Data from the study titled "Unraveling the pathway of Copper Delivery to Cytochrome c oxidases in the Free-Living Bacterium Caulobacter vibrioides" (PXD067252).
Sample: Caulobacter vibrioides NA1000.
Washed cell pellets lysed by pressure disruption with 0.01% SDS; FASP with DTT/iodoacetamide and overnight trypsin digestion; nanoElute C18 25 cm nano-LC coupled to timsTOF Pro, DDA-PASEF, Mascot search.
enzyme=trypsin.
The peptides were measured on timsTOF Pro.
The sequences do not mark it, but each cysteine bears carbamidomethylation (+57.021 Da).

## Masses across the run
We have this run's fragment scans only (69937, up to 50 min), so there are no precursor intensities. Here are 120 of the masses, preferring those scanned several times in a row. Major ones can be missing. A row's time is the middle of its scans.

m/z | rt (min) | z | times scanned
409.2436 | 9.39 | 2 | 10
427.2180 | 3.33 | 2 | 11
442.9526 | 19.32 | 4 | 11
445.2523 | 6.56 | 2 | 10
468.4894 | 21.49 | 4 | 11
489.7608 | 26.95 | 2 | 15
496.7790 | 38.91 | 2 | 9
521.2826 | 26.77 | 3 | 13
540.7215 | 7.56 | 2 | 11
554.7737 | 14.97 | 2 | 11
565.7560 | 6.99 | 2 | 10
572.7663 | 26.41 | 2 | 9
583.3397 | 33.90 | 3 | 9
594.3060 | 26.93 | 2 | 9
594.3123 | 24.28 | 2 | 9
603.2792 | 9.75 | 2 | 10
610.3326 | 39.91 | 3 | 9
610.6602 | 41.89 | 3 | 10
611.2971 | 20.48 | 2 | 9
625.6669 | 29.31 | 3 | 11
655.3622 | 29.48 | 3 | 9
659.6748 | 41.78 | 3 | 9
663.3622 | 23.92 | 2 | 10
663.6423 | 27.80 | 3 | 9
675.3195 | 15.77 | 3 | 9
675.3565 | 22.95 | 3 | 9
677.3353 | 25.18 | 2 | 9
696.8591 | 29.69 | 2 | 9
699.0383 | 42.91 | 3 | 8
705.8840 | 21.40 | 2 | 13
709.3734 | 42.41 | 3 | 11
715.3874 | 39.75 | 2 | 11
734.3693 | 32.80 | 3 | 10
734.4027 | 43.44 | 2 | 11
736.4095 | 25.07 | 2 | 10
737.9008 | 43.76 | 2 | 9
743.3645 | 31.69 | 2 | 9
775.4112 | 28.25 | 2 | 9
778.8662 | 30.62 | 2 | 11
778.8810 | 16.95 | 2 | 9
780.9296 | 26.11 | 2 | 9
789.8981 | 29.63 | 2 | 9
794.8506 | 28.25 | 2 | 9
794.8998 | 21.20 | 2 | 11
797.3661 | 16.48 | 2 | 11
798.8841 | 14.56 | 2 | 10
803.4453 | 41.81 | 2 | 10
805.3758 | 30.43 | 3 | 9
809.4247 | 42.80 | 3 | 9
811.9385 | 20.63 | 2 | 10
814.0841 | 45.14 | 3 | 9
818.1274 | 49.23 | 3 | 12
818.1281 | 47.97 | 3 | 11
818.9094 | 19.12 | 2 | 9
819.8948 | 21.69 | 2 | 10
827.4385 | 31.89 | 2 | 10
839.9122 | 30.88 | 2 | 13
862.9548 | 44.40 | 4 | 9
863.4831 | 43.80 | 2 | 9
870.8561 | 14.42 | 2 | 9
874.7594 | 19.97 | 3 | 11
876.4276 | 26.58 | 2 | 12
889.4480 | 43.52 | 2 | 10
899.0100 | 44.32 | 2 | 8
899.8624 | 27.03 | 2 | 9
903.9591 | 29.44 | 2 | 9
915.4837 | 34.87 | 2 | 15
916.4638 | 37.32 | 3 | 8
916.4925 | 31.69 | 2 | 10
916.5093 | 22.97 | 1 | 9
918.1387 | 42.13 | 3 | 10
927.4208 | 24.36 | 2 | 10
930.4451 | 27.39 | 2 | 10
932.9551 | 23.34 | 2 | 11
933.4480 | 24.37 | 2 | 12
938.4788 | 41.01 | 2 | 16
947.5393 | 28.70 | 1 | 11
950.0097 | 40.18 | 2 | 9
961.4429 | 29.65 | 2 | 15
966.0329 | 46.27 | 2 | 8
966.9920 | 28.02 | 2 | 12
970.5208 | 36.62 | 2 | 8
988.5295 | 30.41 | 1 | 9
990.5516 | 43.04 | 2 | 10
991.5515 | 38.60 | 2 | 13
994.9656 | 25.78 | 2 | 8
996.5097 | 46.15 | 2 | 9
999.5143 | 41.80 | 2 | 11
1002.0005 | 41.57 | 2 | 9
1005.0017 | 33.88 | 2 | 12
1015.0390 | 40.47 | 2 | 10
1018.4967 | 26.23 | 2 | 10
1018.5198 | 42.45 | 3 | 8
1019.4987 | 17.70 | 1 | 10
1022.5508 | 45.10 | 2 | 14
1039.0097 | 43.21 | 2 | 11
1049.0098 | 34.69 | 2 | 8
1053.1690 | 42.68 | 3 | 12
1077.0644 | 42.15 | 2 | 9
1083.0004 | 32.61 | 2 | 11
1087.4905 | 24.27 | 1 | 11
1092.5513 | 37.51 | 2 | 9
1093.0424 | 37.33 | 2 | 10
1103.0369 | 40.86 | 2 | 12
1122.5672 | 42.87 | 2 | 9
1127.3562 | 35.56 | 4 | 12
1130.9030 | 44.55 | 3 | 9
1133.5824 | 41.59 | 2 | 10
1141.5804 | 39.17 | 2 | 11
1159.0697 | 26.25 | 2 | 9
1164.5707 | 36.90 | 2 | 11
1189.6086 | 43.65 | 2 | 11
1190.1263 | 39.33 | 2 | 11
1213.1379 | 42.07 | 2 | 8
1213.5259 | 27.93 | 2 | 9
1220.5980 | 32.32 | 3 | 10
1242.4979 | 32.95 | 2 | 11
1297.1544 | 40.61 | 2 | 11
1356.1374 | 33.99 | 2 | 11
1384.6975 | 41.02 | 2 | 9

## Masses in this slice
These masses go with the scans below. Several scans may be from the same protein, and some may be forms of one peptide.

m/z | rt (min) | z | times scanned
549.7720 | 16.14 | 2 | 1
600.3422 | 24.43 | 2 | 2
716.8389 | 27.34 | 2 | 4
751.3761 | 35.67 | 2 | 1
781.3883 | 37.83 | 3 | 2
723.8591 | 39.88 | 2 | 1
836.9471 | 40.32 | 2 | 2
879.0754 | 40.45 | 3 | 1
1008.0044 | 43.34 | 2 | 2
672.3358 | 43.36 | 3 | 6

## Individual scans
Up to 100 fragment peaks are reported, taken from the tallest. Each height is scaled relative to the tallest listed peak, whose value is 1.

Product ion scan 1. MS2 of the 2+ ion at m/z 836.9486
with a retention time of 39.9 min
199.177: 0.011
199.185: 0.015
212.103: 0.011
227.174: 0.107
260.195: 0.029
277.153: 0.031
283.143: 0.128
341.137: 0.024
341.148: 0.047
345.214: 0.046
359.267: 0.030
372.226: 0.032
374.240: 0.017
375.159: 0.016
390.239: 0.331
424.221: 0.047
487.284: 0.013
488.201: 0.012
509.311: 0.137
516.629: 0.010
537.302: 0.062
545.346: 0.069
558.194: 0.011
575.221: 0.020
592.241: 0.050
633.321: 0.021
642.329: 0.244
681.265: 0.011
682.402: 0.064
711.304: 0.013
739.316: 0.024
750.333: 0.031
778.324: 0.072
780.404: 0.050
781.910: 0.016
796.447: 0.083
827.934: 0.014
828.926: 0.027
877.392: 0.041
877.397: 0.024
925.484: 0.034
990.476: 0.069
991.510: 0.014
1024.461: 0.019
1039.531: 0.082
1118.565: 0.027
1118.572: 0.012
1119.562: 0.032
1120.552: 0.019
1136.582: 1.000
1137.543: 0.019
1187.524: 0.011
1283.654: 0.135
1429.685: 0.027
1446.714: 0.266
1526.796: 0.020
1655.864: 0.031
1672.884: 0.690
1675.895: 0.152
Annotated peaks: 199.177: a2 | 212.103: internal-PN | 227.174: b2 | 260.195: y2 | 277.153: internal-LY | 341.148: internal-PNE | 359.267: y3 | 372.226: b3-18 | 390.239: b3 | 424.221: internal-LYF | 509.311: a4 | 537.302: b4 | 545.346: y4 | 633.321: y10-18^2+ | 642.329: y10^2+ | 682.402: y5 | 778.324: internal-PNENHW | 780.404: y12^2+ | 796.447: y6 | 827.934: parent-18^2+ | 925.484: y7 | 1039.531: y8 | 1118.572: y9-18 | 1119.562: y9-17 | 1136.582: y9 | 1283.654: y10 | 1429.685: y11-17 | 1446.714: y11 | 1526.796: b12 | 1672.884: parent
Hits:
1) LLYFPNENHWVLK	99%

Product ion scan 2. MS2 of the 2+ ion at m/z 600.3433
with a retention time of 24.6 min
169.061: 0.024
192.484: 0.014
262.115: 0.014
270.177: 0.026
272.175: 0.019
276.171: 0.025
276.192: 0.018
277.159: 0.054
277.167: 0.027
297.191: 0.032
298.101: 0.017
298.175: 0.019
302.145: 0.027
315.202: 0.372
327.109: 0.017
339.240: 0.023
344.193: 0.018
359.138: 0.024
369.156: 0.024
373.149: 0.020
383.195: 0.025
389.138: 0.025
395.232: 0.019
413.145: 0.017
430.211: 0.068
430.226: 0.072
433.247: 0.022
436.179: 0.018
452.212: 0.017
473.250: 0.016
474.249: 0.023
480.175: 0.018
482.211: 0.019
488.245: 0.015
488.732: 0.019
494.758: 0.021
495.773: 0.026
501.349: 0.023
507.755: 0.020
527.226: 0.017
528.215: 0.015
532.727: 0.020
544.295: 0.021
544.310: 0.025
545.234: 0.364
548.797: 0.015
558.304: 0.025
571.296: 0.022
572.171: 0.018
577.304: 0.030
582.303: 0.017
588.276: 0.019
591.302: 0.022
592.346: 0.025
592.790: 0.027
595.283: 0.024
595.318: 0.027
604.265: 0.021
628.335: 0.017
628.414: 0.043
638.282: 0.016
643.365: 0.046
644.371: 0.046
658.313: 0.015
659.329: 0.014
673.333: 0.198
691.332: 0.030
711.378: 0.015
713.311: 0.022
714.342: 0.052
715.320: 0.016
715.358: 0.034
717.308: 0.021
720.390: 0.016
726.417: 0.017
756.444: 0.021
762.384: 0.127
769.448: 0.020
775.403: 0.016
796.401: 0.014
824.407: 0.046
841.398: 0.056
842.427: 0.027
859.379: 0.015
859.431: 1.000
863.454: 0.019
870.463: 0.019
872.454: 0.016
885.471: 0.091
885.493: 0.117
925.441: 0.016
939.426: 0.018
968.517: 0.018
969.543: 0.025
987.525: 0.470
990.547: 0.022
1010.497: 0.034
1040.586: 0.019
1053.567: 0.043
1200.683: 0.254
Annotated peaks: 297.191: y3-18 | 298.175: y3-17 | 315.202: y3 | 430.211: internal-PANF | 430.226: y4 | 545.234: internal-PANFD | 577.304: y5 | 673.333: y6-18 | 691.332: y6 | 762.384: y7 | 859.431: y8 | 885.493: b8 | 987.525: y9 | 1053.567: b10
Hits:
1) LVKPANFDPAK	99%

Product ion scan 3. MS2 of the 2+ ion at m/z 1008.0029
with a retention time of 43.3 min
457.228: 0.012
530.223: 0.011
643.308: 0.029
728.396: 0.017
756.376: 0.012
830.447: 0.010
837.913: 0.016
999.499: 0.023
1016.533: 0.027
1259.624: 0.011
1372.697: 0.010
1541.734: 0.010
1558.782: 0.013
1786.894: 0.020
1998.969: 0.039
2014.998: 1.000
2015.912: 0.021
Annotated peaks: 457.228: b4 | 643.308: b5 | 830.447: y8 | 999.499: parent-17^2+ | 1016.533: y9 | 1259.624: y11 | 1372.697: y12 | 1541.734: y13-17 | 1558.782: y13 | 1786.894: y15 | 2014.998: parent
Hits:
1) EVLDWLDQWTGNTRPGK	90%

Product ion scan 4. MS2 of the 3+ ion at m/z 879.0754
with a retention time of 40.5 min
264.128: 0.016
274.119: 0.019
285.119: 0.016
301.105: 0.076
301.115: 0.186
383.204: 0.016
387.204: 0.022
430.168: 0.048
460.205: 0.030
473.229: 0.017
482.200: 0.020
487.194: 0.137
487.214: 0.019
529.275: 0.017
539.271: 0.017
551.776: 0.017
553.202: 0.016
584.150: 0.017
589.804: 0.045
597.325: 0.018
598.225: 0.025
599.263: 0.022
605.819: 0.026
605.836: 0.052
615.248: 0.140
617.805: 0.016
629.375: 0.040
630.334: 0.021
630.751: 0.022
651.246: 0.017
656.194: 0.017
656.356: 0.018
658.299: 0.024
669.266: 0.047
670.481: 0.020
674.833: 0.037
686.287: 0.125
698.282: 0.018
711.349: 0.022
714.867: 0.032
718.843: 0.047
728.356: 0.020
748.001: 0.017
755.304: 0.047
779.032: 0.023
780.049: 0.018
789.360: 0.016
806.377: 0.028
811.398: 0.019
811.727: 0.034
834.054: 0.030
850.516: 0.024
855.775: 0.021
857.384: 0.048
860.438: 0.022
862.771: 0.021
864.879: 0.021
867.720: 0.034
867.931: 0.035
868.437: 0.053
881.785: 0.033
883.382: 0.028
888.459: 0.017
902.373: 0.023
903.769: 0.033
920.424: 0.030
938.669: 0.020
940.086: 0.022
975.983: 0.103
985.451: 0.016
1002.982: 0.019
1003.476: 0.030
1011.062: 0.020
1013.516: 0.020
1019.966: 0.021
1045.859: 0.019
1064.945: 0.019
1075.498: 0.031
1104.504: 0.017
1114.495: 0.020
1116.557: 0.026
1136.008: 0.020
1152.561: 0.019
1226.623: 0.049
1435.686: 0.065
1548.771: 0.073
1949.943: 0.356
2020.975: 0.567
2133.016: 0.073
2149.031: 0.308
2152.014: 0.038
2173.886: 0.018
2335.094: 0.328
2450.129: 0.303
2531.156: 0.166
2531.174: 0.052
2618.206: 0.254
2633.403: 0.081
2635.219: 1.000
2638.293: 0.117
Annotated peaks: -
Hits: no confident match

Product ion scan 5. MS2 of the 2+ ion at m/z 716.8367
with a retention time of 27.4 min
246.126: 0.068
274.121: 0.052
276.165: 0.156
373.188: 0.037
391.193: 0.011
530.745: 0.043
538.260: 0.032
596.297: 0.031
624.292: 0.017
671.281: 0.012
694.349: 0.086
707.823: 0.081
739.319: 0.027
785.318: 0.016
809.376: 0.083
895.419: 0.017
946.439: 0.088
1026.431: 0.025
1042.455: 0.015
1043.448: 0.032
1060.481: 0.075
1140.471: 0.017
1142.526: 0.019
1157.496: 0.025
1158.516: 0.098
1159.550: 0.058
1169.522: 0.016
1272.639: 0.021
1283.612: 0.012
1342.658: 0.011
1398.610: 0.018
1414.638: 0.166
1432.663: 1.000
Annotated peaks: 246.126: a2 | 274.121: b2 | 276.165: y2 | 373.188: b3 | 391.193: y3 | 530.745: y9^2+ | 538.260: y4 | 596.297: a5 | 624.292: b5 | 694.349: y6 | 707.823: parent-18^2+ | 739.319: b6 | 809.376: y7 | 895.419: b8 | 946.439: y8 | 1042.455: y9-18 | 1043.448: y9-17 | 1060.481: y9 | 1140.471: b10-17 | 1142.526: y10-17 | 1157.496: b10 | 1159.550: y10 | 1272.639: y11 | 1432.663: parent
Hits:
1) CLVNHDGVFDTR	99%

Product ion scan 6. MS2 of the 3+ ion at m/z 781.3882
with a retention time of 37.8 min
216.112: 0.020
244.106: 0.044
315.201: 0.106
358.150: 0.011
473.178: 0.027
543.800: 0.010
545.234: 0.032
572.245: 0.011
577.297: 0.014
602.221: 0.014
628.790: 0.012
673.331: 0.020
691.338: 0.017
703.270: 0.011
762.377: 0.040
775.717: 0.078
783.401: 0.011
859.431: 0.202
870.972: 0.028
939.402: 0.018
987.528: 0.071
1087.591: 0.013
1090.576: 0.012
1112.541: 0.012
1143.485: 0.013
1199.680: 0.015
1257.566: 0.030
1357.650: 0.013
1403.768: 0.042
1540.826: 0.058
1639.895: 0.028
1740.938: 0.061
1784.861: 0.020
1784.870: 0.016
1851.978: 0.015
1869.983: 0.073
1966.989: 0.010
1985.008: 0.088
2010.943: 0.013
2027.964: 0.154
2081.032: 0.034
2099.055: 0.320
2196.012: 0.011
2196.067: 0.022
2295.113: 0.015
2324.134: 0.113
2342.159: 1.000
Against scan 2, this peptide measures about 1142.47 Da heavier. Recurring here: scan 2's y3, y5, y6, y7, y8 and y9. Shifted by that mass: scan 2's b8 to 2027.964 (b18 here), b10 to 2196.067 (b20 here).
Annotated peaks: 216.112: a2 | 244.106: b2 | 315.201: y3 | 358.150: b3 | 473.178: b4 | 543.800: y10^2+ | 545.234: internal-PANFD | 572.245: b10^2+ | 577.297: y5 | 602.221: b5 | 628.790: b11^2+ | 673.331: y6-18 | 691.338: y6 | 703.270: b6 | 762.377: y7 | 775.717: parent-17^3+ | 859.431: y8 | 870.972: y16^2+ | 939.402: b8 | 987.528: y9 | 1143.485: b10 | 1199.680: y11 | 1403.768: y13 | 1540.826: y14 | 1639.895: y15 | 1740.938: y16 | 1851.978: y17-18 | 1869.983: y17 | 1966.989: y18-18 | 1985.008: y18 | 2010.943: b18-17 | 2027.964: b18 | 2081.032: y19-18 | 2099.055: y19 | 2196.067: b20 | 2342.159: parent
Hits:
1) GWNDETVHGFLVKPANFDPAK	99%

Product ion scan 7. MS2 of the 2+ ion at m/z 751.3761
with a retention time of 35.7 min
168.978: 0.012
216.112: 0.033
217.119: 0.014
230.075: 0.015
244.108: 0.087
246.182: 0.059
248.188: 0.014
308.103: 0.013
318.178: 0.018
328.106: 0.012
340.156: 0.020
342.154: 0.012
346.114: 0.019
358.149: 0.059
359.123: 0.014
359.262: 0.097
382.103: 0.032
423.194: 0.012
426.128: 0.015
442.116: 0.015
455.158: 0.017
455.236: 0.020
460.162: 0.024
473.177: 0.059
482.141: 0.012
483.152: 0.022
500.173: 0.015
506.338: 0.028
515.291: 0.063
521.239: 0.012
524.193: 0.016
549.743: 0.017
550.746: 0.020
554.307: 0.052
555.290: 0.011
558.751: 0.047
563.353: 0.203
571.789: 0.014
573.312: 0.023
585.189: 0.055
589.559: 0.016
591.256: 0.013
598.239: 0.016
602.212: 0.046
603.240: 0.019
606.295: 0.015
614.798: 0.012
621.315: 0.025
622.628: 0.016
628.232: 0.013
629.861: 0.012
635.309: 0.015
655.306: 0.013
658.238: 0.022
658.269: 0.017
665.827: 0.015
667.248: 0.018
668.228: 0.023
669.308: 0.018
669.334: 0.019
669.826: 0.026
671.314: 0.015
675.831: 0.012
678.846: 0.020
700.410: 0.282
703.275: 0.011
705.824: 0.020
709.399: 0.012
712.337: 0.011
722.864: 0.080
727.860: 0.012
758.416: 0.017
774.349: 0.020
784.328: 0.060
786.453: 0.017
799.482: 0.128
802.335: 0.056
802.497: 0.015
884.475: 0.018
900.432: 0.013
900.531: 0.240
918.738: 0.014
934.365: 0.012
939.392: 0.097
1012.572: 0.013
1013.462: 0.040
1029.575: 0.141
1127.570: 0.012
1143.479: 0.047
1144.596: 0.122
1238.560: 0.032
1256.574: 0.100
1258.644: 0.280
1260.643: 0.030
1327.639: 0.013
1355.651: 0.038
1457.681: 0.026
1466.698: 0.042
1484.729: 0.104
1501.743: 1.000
Compared with scan 6, the neutral mass is about 840.41 Da lighter. The peaks in common include that scan's b2, b3, b4, b5, b6, b8 and b10. Shifted by that mass: that scan's b20 to 1355.651 (b12 here), y13 to 563.353 (y5 here), y14 to 700.410 (y6 here), y15 to 799.482 (y7 here), y16 to 900.531 (y8 here).
Annotated peaks: 216.112: a2 | 230.075: internal-ND | 244.108: b2 | 246.182: y2 | 342.154: internal-HGF | 358.149: b3 | 359.262: y3 | 473.177: b4 | 506.338: y4 | 515.291: y9^2+ | 563.353: y5 | 585.189: b5-17 | 602.212: b5 | 621.315: y11-17^2+ | 669.308: b12-18^2+ | 700.410: y6 | 703.275: b6 | 722.864: y12^2+ | 784.328: b7-18 | 799.482: y7 | 802.335: b7 | 900.531: y8 | 939.392: b8 | 1029.575: y9 | 1127.570: y10-17 | 1143.479: b10 | 1144.596: y10 | 1238.560: b11-18 | 1256.574: b11 | 1258.644: y11 | 1327.639: a12 | 1355.651: b12 | 1501.743: parent
Hits:
1) GWNDETVHGFLVK	99%

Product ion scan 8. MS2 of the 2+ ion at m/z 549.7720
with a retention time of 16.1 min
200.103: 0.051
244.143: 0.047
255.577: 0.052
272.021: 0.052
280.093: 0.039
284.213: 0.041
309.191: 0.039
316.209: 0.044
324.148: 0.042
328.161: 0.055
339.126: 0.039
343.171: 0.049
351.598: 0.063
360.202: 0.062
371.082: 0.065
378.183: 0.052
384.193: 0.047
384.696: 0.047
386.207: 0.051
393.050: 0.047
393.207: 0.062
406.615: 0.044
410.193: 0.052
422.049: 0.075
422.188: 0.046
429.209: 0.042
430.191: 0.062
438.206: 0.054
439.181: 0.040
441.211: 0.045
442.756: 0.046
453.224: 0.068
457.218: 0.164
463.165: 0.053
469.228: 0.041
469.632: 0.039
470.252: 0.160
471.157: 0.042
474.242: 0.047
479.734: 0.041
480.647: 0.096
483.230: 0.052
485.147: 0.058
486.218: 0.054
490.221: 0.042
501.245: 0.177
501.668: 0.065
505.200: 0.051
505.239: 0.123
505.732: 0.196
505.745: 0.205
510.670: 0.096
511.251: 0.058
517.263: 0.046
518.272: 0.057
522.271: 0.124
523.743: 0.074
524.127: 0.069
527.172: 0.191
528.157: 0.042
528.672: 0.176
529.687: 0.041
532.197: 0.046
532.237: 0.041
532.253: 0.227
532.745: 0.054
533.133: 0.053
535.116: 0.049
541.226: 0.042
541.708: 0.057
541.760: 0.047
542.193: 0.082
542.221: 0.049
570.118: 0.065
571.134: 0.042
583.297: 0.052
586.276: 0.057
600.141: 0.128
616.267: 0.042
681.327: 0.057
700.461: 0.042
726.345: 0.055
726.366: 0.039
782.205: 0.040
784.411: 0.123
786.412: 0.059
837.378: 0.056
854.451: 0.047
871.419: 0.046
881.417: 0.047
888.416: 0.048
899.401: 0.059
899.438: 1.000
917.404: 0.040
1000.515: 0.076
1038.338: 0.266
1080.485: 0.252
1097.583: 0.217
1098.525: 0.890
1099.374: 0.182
Annotated peaks: -
Hits: no reliable match

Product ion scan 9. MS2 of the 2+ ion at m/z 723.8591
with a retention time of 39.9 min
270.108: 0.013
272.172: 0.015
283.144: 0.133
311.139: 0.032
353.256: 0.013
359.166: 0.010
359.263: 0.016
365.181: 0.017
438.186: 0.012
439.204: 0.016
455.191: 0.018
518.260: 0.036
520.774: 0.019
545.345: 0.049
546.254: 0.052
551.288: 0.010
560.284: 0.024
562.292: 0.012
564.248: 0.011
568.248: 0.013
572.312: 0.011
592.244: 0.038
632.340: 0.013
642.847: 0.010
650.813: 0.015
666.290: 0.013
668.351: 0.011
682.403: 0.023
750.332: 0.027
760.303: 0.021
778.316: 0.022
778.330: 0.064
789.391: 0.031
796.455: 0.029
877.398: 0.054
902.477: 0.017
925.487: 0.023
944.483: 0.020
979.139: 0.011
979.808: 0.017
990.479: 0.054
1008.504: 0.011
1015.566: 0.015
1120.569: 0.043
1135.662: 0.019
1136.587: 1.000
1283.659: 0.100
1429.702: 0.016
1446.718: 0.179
Relative to scan 1, this peptide measures about 226.18 Da lighter. Recurring here: that scan's y3, y4, y5, y6, y7, y9 and y10.
Annotated peaks: 283.144: a2 | 311.139: b2 | 359.263: y3 | 438.186: internal-NHW | 455.191: internal-PNEN | 545.345: y4 | 560.284: y9-17^2+ | 592.244: internal-PNENH | 650.813: b10^2+ | 682.403: y5 | 778.330: internal-PNENHW | 796.455: y6 | 925.487: y7 | 1136.587: y9 | 1283.659: y10 | 1446.718: parent
Hits:
1) YFPNENHWVLK	99%

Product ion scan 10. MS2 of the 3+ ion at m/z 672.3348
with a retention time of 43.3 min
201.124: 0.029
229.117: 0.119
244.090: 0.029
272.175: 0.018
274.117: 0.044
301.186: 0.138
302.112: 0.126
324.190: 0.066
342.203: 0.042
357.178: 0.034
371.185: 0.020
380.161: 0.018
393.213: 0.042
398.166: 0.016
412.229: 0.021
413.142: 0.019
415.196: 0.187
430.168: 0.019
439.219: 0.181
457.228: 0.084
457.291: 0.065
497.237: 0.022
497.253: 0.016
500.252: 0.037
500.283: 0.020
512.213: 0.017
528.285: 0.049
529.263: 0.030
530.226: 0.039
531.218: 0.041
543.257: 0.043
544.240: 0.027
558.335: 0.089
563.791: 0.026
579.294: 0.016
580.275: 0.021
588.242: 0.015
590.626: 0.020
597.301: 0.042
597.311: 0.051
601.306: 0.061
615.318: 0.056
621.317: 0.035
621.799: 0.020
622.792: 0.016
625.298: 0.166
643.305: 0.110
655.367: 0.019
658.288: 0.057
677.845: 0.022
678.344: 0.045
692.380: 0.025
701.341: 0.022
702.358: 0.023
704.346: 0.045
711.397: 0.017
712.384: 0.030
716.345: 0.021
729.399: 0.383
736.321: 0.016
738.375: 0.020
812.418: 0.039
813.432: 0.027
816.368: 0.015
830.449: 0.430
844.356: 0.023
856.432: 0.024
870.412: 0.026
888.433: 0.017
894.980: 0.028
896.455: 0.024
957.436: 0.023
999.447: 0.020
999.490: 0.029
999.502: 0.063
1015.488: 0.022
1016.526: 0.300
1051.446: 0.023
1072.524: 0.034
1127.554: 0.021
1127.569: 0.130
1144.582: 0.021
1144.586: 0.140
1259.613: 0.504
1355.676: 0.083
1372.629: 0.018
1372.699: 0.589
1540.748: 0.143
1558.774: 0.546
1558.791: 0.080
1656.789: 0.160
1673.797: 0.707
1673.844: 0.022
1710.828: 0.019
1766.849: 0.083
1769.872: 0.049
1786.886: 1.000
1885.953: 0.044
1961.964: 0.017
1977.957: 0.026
Same neutral mass as scan 3, in a different charge state and at about the same time. The peaks in common include that scan's b4, b5, y8, y9, y11, y12, y13 and y15.
Annotated peaks: 201.124: a2 | 229.117: b2 | 244.090: internal-DQ | 274.117: internal-DW-28 | 301.186: y3 | 302.112: internal-DW | 324.190: b3-18 | 342.203: b3 | 357.178: internal-LDQ | 412.229: internal-TRPG | 415.196: internal-LDW | 430.168: internal-DQW | 439.219: b4-18 | 457.228: b4 | 457.291: y4 | 500.252: y9-17^2+ | 528.285: internal-LDWL | 530.226: internal-DWLD | 531.218: internal-DQWT | 543.257: internal-WLDQ | 558.335: y5 | 563.791: y10-18^2+ | 615.318: a5 | 621.799: y11-17^2+ | 625.298: b5-18 | 643.305: b5 | 677.845: y12-18^2+ | 678.344: y12-17^2+ | 711.397: y7-18 | 729.399: y7 | 738.375: b6-18 | 830.449: y8 | 999.502: y9-17 | 1016.526: y9 | 1127.554: y10-17 | 1144.586: y10 | 1259.613: y11 | 1355.676: y12-17 | 1372.699: y12 | 1540.748: y13-18 | 1558.774: y13 | 1656.789: y14-17 | 1673.797: y14 | 1769.872: y15-17 | 1786.886: y15 | 1885.953: y16
Hits:
1) EVLDWLDQWTGNTRPGK	99%

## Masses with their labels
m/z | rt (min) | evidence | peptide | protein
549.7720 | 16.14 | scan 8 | no label | -
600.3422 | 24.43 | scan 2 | LVKPANFDPAK | Acylamino-acid-releasing enzyme (A0A0H3C9P9)
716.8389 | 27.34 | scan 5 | CLVNHDGVFDTR | Acylamino-acid-releasing enzyme (A0A0H3C9P9)
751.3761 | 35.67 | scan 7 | GWNDETVHGFLVK | Acylamino-acid-releasing enzyme (A0A0H3C9P9)
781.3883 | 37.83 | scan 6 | GWNDETVHGFLVKPANFDPAK | Acylamino-acid-releasing enzyme (A0A0H3C9P9)
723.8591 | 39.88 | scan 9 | YFPNENHWVLK | Acylamino-acid-releasing enzyme (A0A0H3C9P9)
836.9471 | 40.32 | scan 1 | LLYFPNENHWVLK | Acylamino-acid-releasing enzyme (A0A0H3C9P9)
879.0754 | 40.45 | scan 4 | no label | -
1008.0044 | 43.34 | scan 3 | EVLDWLDQWTGNTRPGK | Acylamino-acid-releasing enzyme (A0A0H3C9P9)
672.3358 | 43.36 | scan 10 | EVLDWLDQWTGNTRPGK | Acylamino-acid-releasing enzyme (A0A0H3C9P9)

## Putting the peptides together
- Scans 1, 2, 3, 5, 6, 7, 9 and 10: 7 peptides of Acylamino-acid-releasing enzyme (CCNA_02065, A0A0H3C9P9). These scans cover residues 445-465, 576-587, 662-674 and 684-700 of its 700 residues.